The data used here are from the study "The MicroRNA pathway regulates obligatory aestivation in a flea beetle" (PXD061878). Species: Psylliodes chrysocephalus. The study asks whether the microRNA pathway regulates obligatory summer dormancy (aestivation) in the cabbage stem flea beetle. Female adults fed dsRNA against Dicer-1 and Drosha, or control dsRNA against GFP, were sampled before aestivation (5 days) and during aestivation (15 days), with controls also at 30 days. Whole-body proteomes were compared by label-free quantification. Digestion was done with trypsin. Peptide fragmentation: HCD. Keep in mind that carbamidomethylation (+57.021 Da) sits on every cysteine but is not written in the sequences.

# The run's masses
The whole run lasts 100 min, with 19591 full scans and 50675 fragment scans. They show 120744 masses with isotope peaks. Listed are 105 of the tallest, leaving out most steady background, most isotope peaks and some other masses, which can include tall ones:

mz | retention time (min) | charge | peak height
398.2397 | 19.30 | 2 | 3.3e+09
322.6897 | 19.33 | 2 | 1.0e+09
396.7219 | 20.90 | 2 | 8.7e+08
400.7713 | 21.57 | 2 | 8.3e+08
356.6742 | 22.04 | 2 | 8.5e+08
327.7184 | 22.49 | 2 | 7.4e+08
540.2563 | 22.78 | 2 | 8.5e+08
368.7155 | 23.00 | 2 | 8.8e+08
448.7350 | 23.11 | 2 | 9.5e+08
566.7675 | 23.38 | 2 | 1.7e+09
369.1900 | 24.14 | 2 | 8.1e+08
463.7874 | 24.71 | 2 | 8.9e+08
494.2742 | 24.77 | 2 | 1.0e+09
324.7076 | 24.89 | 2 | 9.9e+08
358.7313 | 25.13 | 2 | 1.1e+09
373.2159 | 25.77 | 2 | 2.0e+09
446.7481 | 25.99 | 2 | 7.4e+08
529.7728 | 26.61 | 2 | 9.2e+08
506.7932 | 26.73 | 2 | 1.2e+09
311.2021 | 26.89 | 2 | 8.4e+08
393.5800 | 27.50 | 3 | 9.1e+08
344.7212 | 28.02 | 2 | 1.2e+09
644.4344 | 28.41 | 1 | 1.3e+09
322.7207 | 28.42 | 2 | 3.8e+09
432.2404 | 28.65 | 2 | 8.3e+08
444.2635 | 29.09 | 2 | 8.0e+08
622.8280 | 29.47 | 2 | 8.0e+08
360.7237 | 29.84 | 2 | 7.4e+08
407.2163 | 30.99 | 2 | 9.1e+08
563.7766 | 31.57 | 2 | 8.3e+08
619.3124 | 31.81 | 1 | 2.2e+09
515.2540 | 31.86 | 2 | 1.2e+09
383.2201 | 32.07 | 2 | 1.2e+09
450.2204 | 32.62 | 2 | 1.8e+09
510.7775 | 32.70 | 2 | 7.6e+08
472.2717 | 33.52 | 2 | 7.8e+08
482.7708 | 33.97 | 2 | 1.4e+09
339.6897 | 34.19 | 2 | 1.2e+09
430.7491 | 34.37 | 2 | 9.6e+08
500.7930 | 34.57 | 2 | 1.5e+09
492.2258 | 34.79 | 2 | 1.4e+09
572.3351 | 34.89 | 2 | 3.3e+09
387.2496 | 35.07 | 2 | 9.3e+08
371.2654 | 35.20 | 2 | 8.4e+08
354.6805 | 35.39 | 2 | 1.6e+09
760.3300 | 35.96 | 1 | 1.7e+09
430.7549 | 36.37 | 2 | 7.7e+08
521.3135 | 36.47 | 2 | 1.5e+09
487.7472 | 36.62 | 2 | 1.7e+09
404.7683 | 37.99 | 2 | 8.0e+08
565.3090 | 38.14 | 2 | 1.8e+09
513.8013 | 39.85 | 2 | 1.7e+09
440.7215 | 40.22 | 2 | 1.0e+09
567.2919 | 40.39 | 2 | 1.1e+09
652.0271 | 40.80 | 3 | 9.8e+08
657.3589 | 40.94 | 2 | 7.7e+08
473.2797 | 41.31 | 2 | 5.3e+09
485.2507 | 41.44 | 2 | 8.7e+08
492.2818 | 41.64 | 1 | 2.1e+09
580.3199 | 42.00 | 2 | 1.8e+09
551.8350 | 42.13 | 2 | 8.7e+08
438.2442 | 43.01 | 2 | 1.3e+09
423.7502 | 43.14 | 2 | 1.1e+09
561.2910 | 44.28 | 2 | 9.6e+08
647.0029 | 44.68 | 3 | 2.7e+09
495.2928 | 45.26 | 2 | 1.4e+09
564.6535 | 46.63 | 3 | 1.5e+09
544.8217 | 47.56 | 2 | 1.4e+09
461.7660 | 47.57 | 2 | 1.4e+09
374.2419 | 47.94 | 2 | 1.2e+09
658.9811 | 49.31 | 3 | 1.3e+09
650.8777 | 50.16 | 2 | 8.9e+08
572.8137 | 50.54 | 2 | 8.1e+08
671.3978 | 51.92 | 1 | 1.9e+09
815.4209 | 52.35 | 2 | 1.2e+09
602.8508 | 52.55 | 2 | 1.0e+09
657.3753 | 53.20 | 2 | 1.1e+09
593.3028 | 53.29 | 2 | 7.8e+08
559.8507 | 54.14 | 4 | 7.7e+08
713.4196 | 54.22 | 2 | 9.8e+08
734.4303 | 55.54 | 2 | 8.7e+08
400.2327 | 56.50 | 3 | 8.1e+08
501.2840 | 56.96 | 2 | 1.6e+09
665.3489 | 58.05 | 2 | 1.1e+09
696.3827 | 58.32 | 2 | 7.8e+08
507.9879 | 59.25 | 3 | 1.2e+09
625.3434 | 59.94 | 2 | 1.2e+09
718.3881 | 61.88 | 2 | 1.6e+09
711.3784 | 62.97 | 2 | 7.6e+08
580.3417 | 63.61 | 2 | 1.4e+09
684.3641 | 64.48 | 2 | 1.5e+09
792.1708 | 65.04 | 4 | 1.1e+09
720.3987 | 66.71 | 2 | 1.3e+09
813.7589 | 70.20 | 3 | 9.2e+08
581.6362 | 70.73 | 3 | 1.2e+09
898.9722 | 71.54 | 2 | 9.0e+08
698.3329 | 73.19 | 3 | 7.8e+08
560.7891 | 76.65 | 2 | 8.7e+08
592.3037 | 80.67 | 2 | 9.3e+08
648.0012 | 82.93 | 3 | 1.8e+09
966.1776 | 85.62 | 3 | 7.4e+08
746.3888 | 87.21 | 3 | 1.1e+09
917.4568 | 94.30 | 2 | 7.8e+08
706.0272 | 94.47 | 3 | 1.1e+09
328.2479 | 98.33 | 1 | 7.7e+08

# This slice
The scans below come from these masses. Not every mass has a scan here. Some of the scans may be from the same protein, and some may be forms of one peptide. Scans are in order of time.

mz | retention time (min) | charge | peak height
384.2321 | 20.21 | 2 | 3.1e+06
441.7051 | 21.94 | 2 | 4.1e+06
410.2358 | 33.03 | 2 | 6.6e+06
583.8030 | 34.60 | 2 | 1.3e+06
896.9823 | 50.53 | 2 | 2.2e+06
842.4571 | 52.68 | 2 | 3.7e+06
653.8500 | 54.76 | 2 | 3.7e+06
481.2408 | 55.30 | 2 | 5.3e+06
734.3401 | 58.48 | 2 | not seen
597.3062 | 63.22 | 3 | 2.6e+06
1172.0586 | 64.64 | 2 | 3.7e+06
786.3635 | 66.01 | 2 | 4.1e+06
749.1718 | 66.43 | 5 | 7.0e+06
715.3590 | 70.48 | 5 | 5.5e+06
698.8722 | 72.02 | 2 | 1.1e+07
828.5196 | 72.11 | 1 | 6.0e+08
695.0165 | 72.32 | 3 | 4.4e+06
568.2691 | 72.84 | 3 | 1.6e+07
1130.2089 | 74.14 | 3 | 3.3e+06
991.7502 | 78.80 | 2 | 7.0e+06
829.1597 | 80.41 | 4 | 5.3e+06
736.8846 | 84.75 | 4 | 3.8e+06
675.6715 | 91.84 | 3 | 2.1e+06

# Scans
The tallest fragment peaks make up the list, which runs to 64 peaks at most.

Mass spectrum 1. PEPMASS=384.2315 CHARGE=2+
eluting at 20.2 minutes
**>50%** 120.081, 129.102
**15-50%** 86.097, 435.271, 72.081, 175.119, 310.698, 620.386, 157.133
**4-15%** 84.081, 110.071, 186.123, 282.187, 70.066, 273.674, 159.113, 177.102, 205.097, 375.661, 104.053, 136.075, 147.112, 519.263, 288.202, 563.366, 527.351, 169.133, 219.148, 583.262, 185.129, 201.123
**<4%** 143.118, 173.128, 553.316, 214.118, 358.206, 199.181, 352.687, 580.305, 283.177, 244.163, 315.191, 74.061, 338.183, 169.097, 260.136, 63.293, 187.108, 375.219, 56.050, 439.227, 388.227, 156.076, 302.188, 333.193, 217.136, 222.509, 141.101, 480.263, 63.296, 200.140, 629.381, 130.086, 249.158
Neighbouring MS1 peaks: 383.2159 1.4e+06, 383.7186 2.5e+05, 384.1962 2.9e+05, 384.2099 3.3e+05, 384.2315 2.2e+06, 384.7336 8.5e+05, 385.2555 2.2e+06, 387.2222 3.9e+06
Top candidate: unknown

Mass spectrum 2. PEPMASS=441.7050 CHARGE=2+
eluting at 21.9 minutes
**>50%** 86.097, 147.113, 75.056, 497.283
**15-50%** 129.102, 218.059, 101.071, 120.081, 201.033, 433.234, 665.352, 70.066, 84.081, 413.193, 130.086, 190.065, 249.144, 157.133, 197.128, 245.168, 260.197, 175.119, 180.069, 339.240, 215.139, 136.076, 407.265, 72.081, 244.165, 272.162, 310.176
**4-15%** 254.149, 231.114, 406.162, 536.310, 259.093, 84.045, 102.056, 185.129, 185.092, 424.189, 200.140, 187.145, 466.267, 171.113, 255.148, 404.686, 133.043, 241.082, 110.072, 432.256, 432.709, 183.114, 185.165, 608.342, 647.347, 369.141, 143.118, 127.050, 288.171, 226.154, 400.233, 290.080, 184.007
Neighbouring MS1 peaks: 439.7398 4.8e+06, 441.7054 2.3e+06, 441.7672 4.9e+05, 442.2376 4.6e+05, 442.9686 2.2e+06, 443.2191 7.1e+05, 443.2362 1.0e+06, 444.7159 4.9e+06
Top candidate: GCEEFLK
Confidence in the match: almost certain
From: Presequence protease, mitochondrial (PSYICH_LOCUS6277, A0A9P0CNM9)
Ion assignments: 86.097 (L/I immonium), 147.113 (y1), 129.102 (y1-H2O), 218.059 (b2), 120.081 (F immonium), 665.352 (y5), 84.081 (K-NH3 immonium), 413.193 (y6 2+), 130.086 (y1-NH3), 190.065 (a2), 260.197 (y2), 407.265 (y3), 406.162 (EEF internal), 536.310 (y4), 84.045 (E-H2O immonium), 102.056 (E immonium), 133.043 (C(cam) immonium)

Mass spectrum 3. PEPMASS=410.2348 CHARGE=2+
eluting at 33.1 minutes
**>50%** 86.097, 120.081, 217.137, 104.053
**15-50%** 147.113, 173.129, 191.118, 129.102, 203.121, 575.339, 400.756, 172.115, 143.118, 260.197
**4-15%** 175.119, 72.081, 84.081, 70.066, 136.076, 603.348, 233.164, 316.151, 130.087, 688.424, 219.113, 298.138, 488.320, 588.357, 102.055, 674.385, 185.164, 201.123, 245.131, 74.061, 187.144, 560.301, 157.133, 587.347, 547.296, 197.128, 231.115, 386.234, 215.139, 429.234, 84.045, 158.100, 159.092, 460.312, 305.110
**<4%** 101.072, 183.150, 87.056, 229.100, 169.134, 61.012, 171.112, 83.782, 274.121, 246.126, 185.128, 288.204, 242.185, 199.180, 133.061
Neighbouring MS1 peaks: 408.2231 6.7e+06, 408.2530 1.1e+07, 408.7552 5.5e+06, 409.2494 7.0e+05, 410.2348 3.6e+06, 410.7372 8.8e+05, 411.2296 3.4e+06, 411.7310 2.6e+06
Top candidate: MIDSILK
Confidence in the match: almost certain
From: RuvB-like helicase (PSYICH_LOCUS12951, A0A9P0GEB5)
Ion assignments: 86.097 (L/I immonium), 217.137 (a2), 104.053 (M immonium), 147.113 (y1), 129.102 (y1-H2O), 575.339 (y5), 260.197 (y2), 84.081 (K-NH3 immonium), 316.151 (IDS internal), 130.087 (y1-NH3), 688.424 (y6), 298.138 (IDS-H2O internal), 245.131 (b2), 429.234 (IDSI internal), 460.312 (y4), 242.185 (y2-H2O)

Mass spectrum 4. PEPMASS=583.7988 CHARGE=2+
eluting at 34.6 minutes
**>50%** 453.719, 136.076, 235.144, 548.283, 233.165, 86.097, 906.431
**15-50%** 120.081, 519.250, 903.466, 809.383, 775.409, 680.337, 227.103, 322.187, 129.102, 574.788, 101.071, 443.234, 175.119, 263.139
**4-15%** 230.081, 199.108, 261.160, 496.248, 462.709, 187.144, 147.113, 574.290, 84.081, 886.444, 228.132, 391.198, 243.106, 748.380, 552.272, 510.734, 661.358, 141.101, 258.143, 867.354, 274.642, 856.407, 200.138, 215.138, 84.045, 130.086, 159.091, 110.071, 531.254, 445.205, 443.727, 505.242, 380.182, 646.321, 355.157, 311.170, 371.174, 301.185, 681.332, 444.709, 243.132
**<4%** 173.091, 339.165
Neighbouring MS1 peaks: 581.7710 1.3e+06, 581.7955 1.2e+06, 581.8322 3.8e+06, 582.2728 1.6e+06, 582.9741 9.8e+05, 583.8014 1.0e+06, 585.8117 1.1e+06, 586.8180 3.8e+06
Top candidate: YVQNIPEFR as its M+1 isotope
Confidence in the match: highly likely
From: Presequence protease, mitochondrial (PSYICH_LOCUS6277, A0A9P0CNM9)
Ion assignments: 136.076 (Y immonium), 235.144 (a2), 548.283 (y4), 86.097 (L/I immonium), 120.081 (F immonium), 903.466 (y7), 775.409 (y6), 227.103 (PE internal), 322.187 (y2), 574.788 (p-NH3 2+), 101.071 (Q immonium), 443.234 (y7-H2O 2+), 175.119 (y1), 263.139 (b2), 199.108 (PE-CO internal), 886.444 (y7-NH3), 228.132 (VQ internal), 391.198 (b3), 274.642 (y4 2+), 200.138 (VQ-CO internal), 84.045 (E-H2O immonium), 531.254 (y4-NH3), 443.727 (y7-NH3 2+), 505.242 (b4)

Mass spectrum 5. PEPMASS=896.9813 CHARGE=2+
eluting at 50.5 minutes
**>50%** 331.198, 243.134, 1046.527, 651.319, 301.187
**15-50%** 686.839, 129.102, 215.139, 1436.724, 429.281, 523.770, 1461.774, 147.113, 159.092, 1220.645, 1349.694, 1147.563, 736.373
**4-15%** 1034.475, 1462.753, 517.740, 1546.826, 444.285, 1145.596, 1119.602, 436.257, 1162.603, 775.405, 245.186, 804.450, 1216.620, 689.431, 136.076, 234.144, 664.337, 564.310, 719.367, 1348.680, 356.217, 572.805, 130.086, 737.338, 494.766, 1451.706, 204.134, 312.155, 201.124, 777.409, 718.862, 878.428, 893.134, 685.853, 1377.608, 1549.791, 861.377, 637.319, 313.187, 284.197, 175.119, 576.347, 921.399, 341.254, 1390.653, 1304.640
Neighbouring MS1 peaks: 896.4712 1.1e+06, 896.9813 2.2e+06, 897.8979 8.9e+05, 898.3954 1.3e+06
Top candidate: IEISETSDIDLFKPGK as its M+1 isotope
Confidence in the match: highly likely
From: Presequence protease, mitochondrial (PSYICH_LOCUS6277, A0A9P0CNM9)
Ion assignments: 243.134 (b2), 301.187 (y3), 129.102 (y1-H2O), 215.139 (a2), 1436.724 (y13), 429.281 (y4), 147.113 (y1), 1220.645 (y11), 1349.694 (y12), 1119.602 (y10), 775.405 (y14 2+), 804.450 (y7), 689.431 (y6), 719.367 (y13 2+ isotope), 356.217 (b3), 130.086 (y1-NH3), 204.134 (y2), 718.862 (y13 2+), 1549.791 (y14), 576.347 (y5)

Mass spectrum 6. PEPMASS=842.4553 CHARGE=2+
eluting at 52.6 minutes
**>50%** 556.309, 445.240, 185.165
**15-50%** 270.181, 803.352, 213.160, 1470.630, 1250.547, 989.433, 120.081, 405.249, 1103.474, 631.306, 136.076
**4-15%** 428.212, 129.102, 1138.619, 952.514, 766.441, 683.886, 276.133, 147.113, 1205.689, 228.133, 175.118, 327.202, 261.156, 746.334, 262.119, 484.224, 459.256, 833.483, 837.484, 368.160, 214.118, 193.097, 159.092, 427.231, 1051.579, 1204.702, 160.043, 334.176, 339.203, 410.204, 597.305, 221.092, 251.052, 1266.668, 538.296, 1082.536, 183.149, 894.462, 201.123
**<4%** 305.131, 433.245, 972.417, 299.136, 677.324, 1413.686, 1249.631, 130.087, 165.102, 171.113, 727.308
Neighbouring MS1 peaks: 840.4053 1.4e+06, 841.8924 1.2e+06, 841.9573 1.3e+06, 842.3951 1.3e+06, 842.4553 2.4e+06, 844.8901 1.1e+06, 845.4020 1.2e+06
Top candidate: LGVFQSVDAPIPPSQK as its M+1 isotope
Confidence in the match: highly likely
From: Presequence protease, mitochondrial (PSYICH_LOCUS6277, A0A9P0CNM9)
Ion assignments: 556.309 (y5), 270.181 (b3), 120.081 (F immonium), 405.249 (PIPP internal), 129.102 (y1-H2O), 1138.619 (y11), 952.514 (y9), 766.441 (y7), 147.113 (y1), 459.256 (y4), 837.484 (y8), 1051.579 (y10), 410.204 (PPSQ internal), 1266.668 (y12), 538.296 (y5-H2O), 1249.631 (y12-NH3), 130.087 (y1-NH3), 171.113 (b2)

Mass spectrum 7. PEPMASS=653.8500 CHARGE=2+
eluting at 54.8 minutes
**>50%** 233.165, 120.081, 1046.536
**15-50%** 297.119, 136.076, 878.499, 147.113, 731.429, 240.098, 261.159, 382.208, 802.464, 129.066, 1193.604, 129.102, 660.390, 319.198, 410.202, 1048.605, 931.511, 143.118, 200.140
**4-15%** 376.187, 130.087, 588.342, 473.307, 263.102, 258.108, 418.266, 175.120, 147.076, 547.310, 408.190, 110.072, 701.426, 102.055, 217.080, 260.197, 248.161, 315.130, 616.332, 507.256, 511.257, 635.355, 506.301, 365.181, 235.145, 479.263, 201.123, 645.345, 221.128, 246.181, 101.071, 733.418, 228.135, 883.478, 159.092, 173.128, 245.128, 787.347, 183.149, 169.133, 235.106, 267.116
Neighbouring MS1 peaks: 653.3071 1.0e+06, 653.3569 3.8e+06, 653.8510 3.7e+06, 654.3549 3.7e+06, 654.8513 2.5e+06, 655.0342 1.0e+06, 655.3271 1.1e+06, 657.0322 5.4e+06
Top candidate: IFDETIDNVIK
Confidence in the match: almost certain
From: Presequence protease, mitochondrial (PSYICH_LOCUS6277, A0A9P0CNM9)
Ion assignments: 233.165 (a2), 120.081 (F immonium), 1046.536 (y9), 147.113 (y1), 261.159 (b2), 802.464 (y7), 1193.604 (y10), 129.102 (y1-H2O), 931.511 (y8), 376.187 (b3), 130.087 (y1-NH3), 588.342 (y5), 473.307 (y4), 263.102 (FD internal), 701.426 (y6), 102.055 (E immonium), 260.197 (y2), 235.106 (FD-CO internal)
Probable second peptide in the scan: EQGLFALEVATK (2+, m/z 653.36): 248.161 (y2), 258.108 (b2), 315.130 (b3), 319.198 (y3), 418.266 (y4), 547.310 (y5), 660.390 (y6), 731.429 (y7), 878.499 (y8), 1048.605 (y10)

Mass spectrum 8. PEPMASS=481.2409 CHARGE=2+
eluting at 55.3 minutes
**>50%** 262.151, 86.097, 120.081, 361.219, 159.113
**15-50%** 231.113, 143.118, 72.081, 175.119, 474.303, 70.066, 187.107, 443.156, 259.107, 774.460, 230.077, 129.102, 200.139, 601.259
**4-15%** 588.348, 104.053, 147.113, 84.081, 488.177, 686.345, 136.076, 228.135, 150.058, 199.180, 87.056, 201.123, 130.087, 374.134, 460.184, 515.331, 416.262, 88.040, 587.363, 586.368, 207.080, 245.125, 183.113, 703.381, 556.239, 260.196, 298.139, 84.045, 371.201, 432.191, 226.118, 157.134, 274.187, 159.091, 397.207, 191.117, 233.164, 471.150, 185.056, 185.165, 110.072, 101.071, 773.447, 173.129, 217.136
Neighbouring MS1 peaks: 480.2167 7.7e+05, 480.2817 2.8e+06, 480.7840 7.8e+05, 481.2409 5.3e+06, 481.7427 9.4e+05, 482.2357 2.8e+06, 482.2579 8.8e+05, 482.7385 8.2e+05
Top candidate: (-17.03)-QFDNLVSR
Confidence in the match: almost certain
From: Presequence protease, mitochondrial (PSYICH_LOCUS6277, A0A9P0CNM9)
Ion assignments: 262.151 (y2), 86.097 (L/I immonium), 120.081 (F immonium), 361.219 (y3), 159.113 (VS-CO internal), 231.113 (a2), 72.081 (V immonium), 175.119 (y1), 474.303 (y4), 187.107 (VS internal), 259.107 (b2), 230.077 (DN internal), 200.139 (NL-CO internal), 601.259 (b5), 588.348 (y5), 488.177 (b4), 686.345 (y6-NH3), 228.135 (NL internal), 87.056 (N immonium), 374.134 (b3), 460.184 (a4), 88.040 (D immonium), 245.125 (y2-NH3), 84.045 (a1), 471.150 (b4-NH3), 101.071 (Q immonium)

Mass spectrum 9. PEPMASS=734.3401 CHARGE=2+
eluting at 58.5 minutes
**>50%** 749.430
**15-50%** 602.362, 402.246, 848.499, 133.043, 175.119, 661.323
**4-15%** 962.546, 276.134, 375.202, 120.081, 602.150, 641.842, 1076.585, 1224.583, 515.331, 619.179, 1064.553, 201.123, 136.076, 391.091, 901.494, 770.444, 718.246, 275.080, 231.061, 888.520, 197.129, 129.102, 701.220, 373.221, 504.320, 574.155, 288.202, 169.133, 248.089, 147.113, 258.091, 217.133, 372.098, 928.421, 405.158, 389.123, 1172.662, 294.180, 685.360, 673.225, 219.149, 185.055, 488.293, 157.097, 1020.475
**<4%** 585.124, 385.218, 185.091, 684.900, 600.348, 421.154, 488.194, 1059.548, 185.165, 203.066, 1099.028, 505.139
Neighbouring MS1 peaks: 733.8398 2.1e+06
Top candidate: DDCNNVFSINLR as its M+1 isotope
Confidence in the match: almost certain
From: Presequence protease, mitochondrial (PSYICH_LOCUS6277, A0A9P0CNM9)
Ion assignments: 749.430 (y6), 602.362 (y5), 402.246 (y3), 848.499 (y7), 133.043 (C(cam) immonium), 175.119 (y1), 962.546 (y8), 120.081 (F immonium), 602.150 (b5-NH3), 1076.585 (y9), 515.331 (y4), 619.179 (b5), 201.123 (SI internal), 391.091 (b3), 718.246 (b6), 275.080 (CN internal), 231.061 (b2), 701.220 (b6-NH3), 288.202 (y2), 389.123 (CNN internal), 385.218 (y3-NH3), 488.194 (CNNV internal), 203.066 (a2), 505.139 (b4)

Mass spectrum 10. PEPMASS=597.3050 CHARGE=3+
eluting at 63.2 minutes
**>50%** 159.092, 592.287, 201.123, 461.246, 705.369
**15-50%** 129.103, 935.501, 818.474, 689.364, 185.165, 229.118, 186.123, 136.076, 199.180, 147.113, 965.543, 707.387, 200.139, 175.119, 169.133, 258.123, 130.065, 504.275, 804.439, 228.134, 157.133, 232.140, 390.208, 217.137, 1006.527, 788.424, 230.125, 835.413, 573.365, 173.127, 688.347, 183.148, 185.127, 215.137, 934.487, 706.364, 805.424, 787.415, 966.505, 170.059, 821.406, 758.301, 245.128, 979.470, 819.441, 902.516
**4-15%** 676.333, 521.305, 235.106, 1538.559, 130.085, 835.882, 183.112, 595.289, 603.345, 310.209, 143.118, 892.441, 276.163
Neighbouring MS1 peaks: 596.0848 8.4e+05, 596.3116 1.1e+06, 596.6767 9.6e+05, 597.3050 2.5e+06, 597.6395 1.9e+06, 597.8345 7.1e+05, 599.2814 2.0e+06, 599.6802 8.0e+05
Top candidate: ALENEMSPIVIMATNR as its M+1 isotope
Confidence in the match: highly likely
From: RuvB-like helicase (PSYICH_LOCUS12951, A0A9P0GEB5)
Ion assignments: 592.287 (y5), 461.246 (y4), 705.369 (y6), 175.119 (y1), 804.439 (y7), 157.133 (a2), 390.208 (y3), 788.424 (y7-NH3 isotope), 688.347 (y6-NH3), 185.127 (b2), 787.415 (y7-NH3), 758.301 (b7-NH3), 310.209 (PIV internal)

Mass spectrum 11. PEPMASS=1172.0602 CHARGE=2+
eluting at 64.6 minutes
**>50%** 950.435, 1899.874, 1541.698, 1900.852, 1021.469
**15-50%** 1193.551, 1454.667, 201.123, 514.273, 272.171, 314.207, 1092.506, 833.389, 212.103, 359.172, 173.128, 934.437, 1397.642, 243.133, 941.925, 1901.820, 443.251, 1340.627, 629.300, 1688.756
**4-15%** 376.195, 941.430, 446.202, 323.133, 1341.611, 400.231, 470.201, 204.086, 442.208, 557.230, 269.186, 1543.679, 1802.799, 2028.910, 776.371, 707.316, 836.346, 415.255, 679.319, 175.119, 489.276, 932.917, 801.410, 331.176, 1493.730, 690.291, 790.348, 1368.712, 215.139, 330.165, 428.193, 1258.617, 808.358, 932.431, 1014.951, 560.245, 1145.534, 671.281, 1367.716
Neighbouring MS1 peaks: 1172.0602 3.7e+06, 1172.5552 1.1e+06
Top candidate: SLIEPNFSGGFTASTGFDNQPR as its M+1 isotope
Confidence in the match: almost certain
From: Presequence protease, mitochondrial (PSYICH_LOCUS6277, A0A9P0CNM9)
Ion assignments: 950.435 (y18 2+), 1899.874 (y18), 1541.698 (y15), 1021.469 (y9), 1193.551 (y11), 1454.667 (y14), 201.123 (b2), 514.273 (y4), 272.171 (y2), 314.207 (b3), 1092.506 (y10), 833.389 (y7), 212.103 (PN internal), 359.172 (PNF internal), 173.128 (a2), 934.437 (y8), 1397.642 (y13), 243.133 (IE internal), 941.925 (y18-NH3 2+), 443.251 (b4), 1340.627 (y12), 629.300 (y5), 1688.756 (y16), 941.430 (y18-H2O 2+), 446.202 (PNFS internal), 400.231 (y3), 1802.799 (y17), 2028.910 (y19), 776.371 (y6), 415.255 (a4), 175.119 (y1), 801.410 (b7), 215.139 (IE-CO internal), 1014.951 (y19 2+), 560.245 (PNFSGG internal)

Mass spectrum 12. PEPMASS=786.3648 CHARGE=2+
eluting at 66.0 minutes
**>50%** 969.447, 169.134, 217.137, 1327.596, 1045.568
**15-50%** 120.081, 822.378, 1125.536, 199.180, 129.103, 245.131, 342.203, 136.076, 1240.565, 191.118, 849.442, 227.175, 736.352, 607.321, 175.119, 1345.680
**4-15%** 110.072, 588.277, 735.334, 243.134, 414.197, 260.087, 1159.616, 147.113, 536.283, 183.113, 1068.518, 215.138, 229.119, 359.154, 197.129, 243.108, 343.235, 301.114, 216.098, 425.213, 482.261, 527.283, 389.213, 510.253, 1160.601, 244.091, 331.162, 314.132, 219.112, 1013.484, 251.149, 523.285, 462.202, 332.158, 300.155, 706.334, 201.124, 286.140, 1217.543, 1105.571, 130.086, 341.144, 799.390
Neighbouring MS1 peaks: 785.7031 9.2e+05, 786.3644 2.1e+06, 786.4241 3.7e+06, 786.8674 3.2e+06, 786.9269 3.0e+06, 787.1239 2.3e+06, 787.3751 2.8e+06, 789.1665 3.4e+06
Top candidate: LMSDGVFSFYSYR
Confidence in the match: almost certain
From: Presequence protease, mitochondrial (PSYICH_LOCUS6277, A0A9P0CNM9)
Ion assignments: 969.447 (y7), 217.137 (a2), 1327.596 (y11), 120.081 (F immonium), 822.378 (y6), 1125.536 (y9), 245.131 (b2), 136.076 (Y immonium), 1240.565 (y10), 175.119 (y1), 588.277 (y4), 260.087 (SDG internal), 1068.518 (y8), 359.154 (SDGV internal), 425.213 (y3)

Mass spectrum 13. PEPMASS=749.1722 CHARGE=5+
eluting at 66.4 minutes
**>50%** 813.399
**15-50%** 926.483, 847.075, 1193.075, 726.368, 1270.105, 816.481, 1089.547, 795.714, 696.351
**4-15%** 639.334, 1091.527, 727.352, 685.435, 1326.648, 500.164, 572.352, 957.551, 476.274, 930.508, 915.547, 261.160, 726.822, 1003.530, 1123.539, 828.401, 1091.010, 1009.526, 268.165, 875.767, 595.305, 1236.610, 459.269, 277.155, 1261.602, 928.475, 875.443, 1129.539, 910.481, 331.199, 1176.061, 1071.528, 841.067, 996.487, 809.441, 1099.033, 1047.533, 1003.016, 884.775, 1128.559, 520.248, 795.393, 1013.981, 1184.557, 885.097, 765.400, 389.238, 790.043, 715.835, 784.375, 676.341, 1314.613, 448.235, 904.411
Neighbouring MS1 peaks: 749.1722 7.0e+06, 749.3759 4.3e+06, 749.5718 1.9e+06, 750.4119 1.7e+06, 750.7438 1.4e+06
Top candidate: TSGLNFNSHIGESLFHLHTYEPGLYISSYSLEK as its M+1 isotope
Confidence in the match: highly likely
From: Presequence protease, mitochondrial (PSYICH_LOCUS6277, A0A9P0CNM9)
Ion assignments: 813.399 (y7), 926.483 (y8), 847.075 (b23 3+), 1193.075 (b21 2+), 726.368 (y6), 1270.105 (b23 2+), 1089.547 (y9), 795.714 (b21 3+), 639.334 (y5), 1326.648 (b24 2+), 476.274 (y4), 261.160 (LF internal), 268.165 (PGL internal), 277.155 (LY internal), 1261.602 (b23-NH3 2+), 928.475 (y24 3+), 875.443 (y15 2+), 1071.528 (b10), 996.487 (b18 2+), 884.775 (b24 3+), 1128.559 (b11), 795.393 (y7-H2O), 1184.557 (b21-NH3 2+), 389.238 (y3)

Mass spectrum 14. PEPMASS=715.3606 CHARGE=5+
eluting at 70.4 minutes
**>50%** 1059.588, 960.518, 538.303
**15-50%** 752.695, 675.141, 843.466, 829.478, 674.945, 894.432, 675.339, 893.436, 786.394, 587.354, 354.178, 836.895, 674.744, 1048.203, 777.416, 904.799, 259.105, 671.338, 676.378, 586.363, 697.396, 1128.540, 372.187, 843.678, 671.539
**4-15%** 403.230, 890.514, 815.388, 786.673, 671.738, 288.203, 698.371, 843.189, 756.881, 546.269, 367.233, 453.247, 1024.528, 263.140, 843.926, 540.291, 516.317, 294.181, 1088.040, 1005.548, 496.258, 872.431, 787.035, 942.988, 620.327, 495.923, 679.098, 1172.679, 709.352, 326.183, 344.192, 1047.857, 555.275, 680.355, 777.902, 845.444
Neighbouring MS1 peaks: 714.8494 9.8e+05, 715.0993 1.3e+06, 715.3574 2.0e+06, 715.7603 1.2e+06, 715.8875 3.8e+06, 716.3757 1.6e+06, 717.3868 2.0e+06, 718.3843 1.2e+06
Top candidate: TTPMASTGLPHILEHTVLCGSESFPVRDPFFK as its M+1 isotope
Confidence in the match: highly likely
From: Presequence protease, mitochondrial (PSYICH_LOCUS6277, A0A9P0CNM9)
Ion assignments: 538.303 (y4), 675.141 (y30 5+ 2nd isotope), 674.945 (y30 5+ isotope), 675.339 (y30 5+ 3rd isotope), 893.436 (y15 2+), 836.895 (y14 2+), 674.744 (y30 5+), 904.799 (y23 3+), 756.881 (y13 2+), 294.181 (y2), 1005.548 (y8), 872.431 (y22 3+), 942.988 (y16 2+), 620.327 (y10 2+), 1047.857 (y28 3+)

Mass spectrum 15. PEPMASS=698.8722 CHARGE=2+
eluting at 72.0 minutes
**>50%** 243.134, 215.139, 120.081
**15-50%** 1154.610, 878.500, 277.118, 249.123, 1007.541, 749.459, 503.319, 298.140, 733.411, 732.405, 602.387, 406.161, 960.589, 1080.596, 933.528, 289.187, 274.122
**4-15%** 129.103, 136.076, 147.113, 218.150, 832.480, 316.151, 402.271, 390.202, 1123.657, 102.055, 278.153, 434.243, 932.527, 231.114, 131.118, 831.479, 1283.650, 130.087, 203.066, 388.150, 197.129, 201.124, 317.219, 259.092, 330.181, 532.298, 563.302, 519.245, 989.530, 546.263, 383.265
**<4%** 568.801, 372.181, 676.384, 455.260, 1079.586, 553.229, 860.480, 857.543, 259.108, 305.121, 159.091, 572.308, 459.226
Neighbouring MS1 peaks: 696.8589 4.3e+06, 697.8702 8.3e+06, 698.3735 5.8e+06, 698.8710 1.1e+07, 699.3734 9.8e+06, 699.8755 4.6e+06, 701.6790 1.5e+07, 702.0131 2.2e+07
Top candidate: DSIFTVGLQGVMK as its M+2 isotope
Confidence in the match: almost certain
From: Presequence protease, mitochondrial (PSYICH_LOCUS6277, A0A9P0CNM9)
Ion assignments: 120.081 (F immonium), 298.140 (b3-H2O), 733.411 (y7 isotope), 732.405 (y7), 1080.596 (y10 isotope), 933.528 (y9 isotope), 129.103 (y1-H2O), 147.113 (y1), 832.480 (y8 isotope), 316.151 (b3), 278.153 (y2), 434.243 (y4), 932.527 (y9), 831.479 (y8), 130.087 (y1-NH3), 203.066 (b2), 1079.586 (y10)

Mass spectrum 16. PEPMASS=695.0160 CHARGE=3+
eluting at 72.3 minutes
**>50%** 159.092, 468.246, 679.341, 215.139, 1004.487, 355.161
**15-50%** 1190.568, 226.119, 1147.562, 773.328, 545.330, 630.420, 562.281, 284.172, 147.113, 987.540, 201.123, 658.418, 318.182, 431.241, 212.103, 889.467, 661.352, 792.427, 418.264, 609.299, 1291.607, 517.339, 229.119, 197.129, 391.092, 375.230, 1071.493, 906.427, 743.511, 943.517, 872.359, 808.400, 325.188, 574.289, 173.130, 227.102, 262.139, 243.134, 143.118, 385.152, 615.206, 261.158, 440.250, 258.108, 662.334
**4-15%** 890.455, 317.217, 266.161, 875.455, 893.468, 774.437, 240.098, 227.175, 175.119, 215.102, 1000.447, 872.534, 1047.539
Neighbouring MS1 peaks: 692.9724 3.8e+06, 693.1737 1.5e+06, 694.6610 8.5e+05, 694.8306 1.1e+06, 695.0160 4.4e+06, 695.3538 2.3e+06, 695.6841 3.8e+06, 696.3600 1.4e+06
Top candidate: PQEIPNLTWDDLVMFHK
Confidence in the match: almost certain
From: Presequence protease, mitochondrial (PSYICH_LOCUS6277, A0A9P0CNM9)
Ion assignments: 159.092 (W immonium), 468.246 (b4), 679.341 (b6), 215.139 (LT internal), 1004.487 (y8), 355.161 (b3), 1190.568 (y9), 226.119 (b2), 562.281 (y4), 284.172 (y2), 147.113 (y1), 201.123 (DL-CO internal), 431.241 (y3), 212.103 (PN internal), 889.467 (y7), 661.352 (y5), 792.427 (b7), 1291.607 (y10), 229.119 (DL internal), 197.129 (LT-H2O internal), 808.400 (y13 2+), 325.188 (IPN internal), 243.134 (EI internal), 440.250 (a4), 258.108 (QE internal), 266.161 (y2-H2O), 875.455 (b8-H2O), 893.468 (b8), 774.437 (y6), 240.098 (QE-H2O internal)

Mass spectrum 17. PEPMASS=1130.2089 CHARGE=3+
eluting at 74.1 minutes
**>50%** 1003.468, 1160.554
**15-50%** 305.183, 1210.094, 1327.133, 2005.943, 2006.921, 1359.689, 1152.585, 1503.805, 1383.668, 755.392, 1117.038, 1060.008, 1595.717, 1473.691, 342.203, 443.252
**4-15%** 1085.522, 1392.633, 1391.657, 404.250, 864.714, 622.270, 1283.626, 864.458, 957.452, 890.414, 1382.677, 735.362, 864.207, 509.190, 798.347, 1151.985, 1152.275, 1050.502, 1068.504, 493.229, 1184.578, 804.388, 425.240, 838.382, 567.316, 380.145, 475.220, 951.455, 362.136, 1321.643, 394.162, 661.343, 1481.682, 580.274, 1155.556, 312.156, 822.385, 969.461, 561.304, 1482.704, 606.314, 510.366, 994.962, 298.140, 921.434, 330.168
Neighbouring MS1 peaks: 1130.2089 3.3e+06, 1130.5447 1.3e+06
Top candidate: ILDTYESFVSNLPEAINCHVQSDTSYVTGK as its M+1 isotope
Confidence in the match: almost certain
From: Presequence protease, mitochondrial (PSYICH_LOCUS6277, A0A9P0CNM9)
Ion assignments: 1003.468 (y18 2+), 1160.554 (y21 2+), 305.183 (y3), 1210.094 (y22 2+), 1327.133 (y24 2+), 2005.943 (y18), 1383.668 (b12 isotope), 755.392 (y7), 1117.038 (y20 2+), 1060.008 (y19 2+), 1595.717 (y14), 342.203 (b3), 443.252 (b4), 1085.522 (y10), 1391.657 (y25 2+), 404.250 (y4), 1283.626 (y23 2+), 957.452 (y9), 890.414 (y16 2+), 1382.677 (b12), 735.362 (b6), 509.190 (DTYE internal), 798.347 (y14 2+), 1050.502 (b9-H2O), 1068.504 (b9), 493.229 (LDTY internal), 1184.578 (y11), 804.388 (b7-H2O), 425.240 (b4-H2O), 567.316 (y5), 380.145 (DTY internal), 951.455 (b8-H2O), 362.136 (DTY-H2O internal), 1321.643 (y12), 394.162 (TYE internal), 1481.682 (y13), 1155.556 (b10), 312.156 (LDT-H2O internal), 822.385 (b7), 969.461 (b8), 606.314 (b5), 994.962 (y18-NH3 2+), 298.140 (PEA internal), 330.168 (LDT internal)

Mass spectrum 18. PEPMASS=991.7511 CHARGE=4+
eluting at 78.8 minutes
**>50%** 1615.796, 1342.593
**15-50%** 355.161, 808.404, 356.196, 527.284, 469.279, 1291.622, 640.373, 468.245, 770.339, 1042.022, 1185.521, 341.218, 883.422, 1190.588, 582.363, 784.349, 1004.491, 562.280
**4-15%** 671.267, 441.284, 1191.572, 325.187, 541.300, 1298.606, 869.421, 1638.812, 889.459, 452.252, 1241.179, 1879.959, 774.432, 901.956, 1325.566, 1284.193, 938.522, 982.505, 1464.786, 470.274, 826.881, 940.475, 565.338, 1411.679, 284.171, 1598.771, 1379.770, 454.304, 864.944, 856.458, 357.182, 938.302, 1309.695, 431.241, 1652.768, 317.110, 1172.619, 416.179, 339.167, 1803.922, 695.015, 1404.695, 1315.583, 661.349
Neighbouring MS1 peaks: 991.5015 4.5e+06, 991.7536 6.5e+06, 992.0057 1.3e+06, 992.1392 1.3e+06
Top candidate: LQNLILPDHTYGVVSGGDPQEIPNLTWDDLVMFHK as its M+2 isotope
Confidence in the match: almost certain
From: Presequence protease, mitochondrial (PSYICH_LOCUS6277, A0A9P0CNM9)
Ion assignments: 1615.796 (y13), 355.161 (PQE internal), 808.404 (y13 2+), 356.196 (b3), 469.279 (b4), 1291.622 (y10), 468.245 (PQEI internal), 1042.022 (y17 2+), 341.218 (NLI internal), 1190.588 (y9), 582.363 (b5), 1004.491 (y8), 562.280 (y4), 441.284 (a4), 1191.572 (y21-NH3 2+), 325.187 (IPN internal), 889.459 (y7), 452.252 (b4-NH3), 1879.959 (b18), 774.432 (y6), 1464.786 (b13), 940.475 (b18 2+), 565.338 (b5-NH3), 284.171 (y2), 1598.771 (y13-NH3), 454.304 (NLIL internal), 864.944 (y14 2+), 431.241 (y3), 317.110 (SGGD internal), 416.179 (MFH internal), 339.167 (b3-NH3), 1803.922 (y32 2+), 695.015 (y17 3+), 1404.695 (y11), 661.349 (y5)

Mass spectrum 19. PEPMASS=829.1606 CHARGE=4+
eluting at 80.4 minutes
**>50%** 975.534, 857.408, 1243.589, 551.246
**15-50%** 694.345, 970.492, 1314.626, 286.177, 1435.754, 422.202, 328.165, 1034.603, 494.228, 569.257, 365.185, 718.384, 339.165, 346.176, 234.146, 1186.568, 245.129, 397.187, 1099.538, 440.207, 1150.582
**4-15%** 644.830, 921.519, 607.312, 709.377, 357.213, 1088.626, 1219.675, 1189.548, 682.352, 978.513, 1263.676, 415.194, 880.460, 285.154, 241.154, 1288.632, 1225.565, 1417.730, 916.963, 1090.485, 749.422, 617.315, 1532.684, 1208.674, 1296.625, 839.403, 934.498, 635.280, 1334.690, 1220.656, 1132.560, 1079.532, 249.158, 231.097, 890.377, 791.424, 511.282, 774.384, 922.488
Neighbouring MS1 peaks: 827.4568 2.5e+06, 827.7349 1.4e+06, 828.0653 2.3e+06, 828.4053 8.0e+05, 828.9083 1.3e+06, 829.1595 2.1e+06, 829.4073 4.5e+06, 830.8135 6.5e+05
Top candidate: TAIATALAHALGQDTPFTSMAGSEIYSLEMSK as its M+1 isotope
Confidence in the match: almost certain
From: RuvB-like helicase (PSYICH_LOCUS12951, A0A9P0GEB5)
Ion assignments: 857.408 (y7), 1243.589 (y11), 694.345 (y6), 970.492 (y8), 1314.626 (y12), 286.177 (b3), 1435.754 (b15), 328.165 (TPF-H2O internal), 1034.603 (b11), 494.228 (y4), 365.185 (y3), 718.384 (b15 2+), 339.165 (y6-NH3 2+), 346.176 (TPF internal), 234.146 (y2), 1186.568 (y10), 245.129 (PF internal), 1099.538 (y9), 921.519 (b10), 607.312 (y5), 709.377 (b15-H2O 2+), 357.213 (b4), 1219.675 (b13), 1225.565 (y11-H2O), 1417.730 (b15-H2O), 1532.684 (y14), 1296.625 (y12-H2O), 839.403 (y7-H2O), 1334.690 (b14), 511.282 (b6-H2O)

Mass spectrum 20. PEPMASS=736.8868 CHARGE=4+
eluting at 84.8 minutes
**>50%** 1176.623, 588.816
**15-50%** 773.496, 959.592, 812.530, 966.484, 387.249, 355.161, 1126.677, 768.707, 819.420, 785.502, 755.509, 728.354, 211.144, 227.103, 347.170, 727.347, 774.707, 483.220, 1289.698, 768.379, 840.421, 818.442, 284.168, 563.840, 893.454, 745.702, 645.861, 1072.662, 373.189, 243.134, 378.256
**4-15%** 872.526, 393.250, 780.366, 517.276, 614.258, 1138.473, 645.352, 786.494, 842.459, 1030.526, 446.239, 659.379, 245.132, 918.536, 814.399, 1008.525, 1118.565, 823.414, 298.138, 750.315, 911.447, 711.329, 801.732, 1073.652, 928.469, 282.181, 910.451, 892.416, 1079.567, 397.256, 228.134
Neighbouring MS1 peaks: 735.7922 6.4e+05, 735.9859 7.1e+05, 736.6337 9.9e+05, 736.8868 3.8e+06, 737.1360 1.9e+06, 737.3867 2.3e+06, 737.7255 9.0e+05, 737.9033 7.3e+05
Top candidate: GILNTNDLSPEQQMLLPLFCYVIHK as its M+1 isotope
Confidence in the match: highly likely
From: Presequence protease, mitochondrial (PSYICH_LOCUS6277, A0A9P0CNM9)
Ion assignments: 1176.623 (y9), 588.816 (y9 2+), 966.484 (y7), 355.161 (PEQ internal), 819.420 (y6), 728.354 (b7), 727.347 (PEQQML internal), 483.220 (PEQQ internal), 1289.698 (y10), 284.168 (y2), 373.189 (QML internal), 614.258 (PEQQM internal), 645.352 (y10 2+), 659.379 (y5), 1008.525 (y16 2+), 911.447 (b9-NH3), 711.329 (b7-NH3), 928.469 (b9), 910.451 (b9-H2O), 1079.567 (y8), 397.256 (y3)

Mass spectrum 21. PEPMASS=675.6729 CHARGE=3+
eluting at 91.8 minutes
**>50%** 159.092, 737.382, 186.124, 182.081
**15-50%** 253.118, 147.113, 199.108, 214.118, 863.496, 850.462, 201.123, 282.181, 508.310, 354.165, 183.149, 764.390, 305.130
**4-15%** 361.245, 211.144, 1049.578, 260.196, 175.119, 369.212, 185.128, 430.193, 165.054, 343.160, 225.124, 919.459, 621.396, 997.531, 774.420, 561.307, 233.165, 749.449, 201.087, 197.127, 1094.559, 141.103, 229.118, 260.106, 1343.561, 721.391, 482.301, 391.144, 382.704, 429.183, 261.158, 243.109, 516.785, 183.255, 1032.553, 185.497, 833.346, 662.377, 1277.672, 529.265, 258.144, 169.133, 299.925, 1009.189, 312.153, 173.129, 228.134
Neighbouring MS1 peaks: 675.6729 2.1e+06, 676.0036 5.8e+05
Top candidate: NVESMWDIWNQIFTIK as its M+1 isotope
Confidence in the match: almost certain
From: Presequence protease, mitochondrial (PSYICH_LOCUS6277, A0A9P0CNM9)
Ion assignments: 159.092 (W immonium), 186.124 (a2), 147.113 (y1), 214.118 (b2), 863.496 (y7), 508.310 (y4), 361.245 (y3), 1049.578 (y8), 260.196 (y2), 430.193 (b4), 343.160 (b3), 621.396 (y5), 749.449 (y6), 516.785 (y8-NH3 2+), 1032.553 (y8-NH3), 1277.672 (y10)

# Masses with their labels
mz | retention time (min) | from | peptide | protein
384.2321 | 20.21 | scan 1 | no label | -
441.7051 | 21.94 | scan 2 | GCEEFLK | Presequence protease, mitochondrial (A0A9P0CNM9)
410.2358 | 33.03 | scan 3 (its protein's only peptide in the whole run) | MIDSILK | RuvB-like helicase (A0A9P0GEB5) (rests on one peptide)
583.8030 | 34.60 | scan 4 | YVQNIPEFR as its M+1 isotope | Presequence protease, mitochondrial (A0A9P0CNM9)
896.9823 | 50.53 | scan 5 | IEISETSDIDLFKPGK as its M+1 isotope | Presequence protease, mitochondrial (A0A9P0CNM9)
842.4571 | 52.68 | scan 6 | LGVFQSVDAPIPPSQK as its M+1 isotope | Presequence protease, mitochondrial (A0A9P0CNM9)
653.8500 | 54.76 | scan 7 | IFDETIDNVIK | Presequence protease, mitochondrial (A0A9P0CNM9)
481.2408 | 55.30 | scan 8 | (-17.03)-QFDNLVSR | Presequence protease, mitochondrial (A0A9P0CNM9)
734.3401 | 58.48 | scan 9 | DDCNNVFSINLR as its M+1 isotope | Presequence protease, mitochondrial (A0A9P0CNM9)
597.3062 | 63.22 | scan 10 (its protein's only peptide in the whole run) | ALENEMSPIVIMATNR as its M+1 isotope | RuvB-like helicase (A0A9P0GEB5) (rests on one peptide)
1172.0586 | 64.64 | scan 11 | SLIEPNFSGGFTASTGFDNQPR as its M+1 isotope | Presequence protease, mitochondrial (A0A9P0CNM9)
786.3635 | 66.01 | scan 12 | LMSDGVFSFYSYR | Presequence protease, mitochondrial (A0A9P0CNM9)
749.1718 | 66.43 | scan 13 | TSGLNFNSHIGESLFHLHTYEPGLYISSYSLEK as its M+1 isotope | Presequence protease, mitochondrial (A0A9P0CNM9)
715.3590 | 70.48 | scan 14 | TTPMASTGLPHILEHTVLCGSESFPVRDPFFK as its M+1 isotope | Presequence protease, mitochondrial (A0A9P0CNM9)
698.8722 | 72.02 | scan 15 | DSIFTVGLQGVMK as its M+2 isotope | Presequence protease, mitochondrial (A0A9P0CNM9)
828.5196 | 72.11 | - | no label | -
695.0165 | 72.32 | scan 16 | PQEIPNLTWDDLVMFHK | Presequence protease, mitochondrial (A0A9P0CNM9)
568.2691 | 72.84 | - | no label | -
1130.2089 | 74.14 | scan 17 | ILDTYESFVSNLPEAINCHVQSDTSYVTGK as its M+1 isotope | Presequence protease, mitochondrial (A0A9P0CNM9)
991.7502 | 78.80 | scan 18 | LQNLILPDHTYGVVSGGDPQEIPNLTWDDLVMFHK as its M+2 isotope | Presequence protease, mitochondrial (A0A9P0CNM9)
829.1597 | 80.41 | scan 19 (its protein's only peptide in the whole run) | TAIATALAHALGQDTPFTSMAGSEIYSLEMSK as its M+1 isotope | RuvB-like helicase (A0A9P0GEB5) (rests on one peptide)
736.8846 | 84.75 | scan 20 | GILNTNDLSPEQQMLLPLFCYVIHK as its M+1 isotope | Presequence protease, mitochondrial (A0A9P0CNM9)
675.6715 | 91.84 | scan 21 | NVESMWDIWNQIFTIK as its M+1 isotope | Presequence protease, mitochondrial (A0A9P0CNM9)

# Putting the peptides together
- Scans 2, 4, 5, 6, 7, 8, 9, 11, 12, 13, 14, 15, 16, 17, 18, 20 and 21: 17 peptides of Presequence protease, mitochondrial (PSYICH_LOCUS6277, A0A9P0CNM9). These scans cover residues 31-46, 55-63, 84-127, 223-257, 367-401, 410-420, 602-626, 636-643, 645-693, 794-823, 891-903 and 938-960 of its 1027 residues.
- Scans 3, 10 and 19: 3 peptides of RuvB-like helicase (PSYICH_LOCUS12951, A0A9P0GEB5). These scans cover residues 83-114, 177-183 and 314-329 of its 465 residues.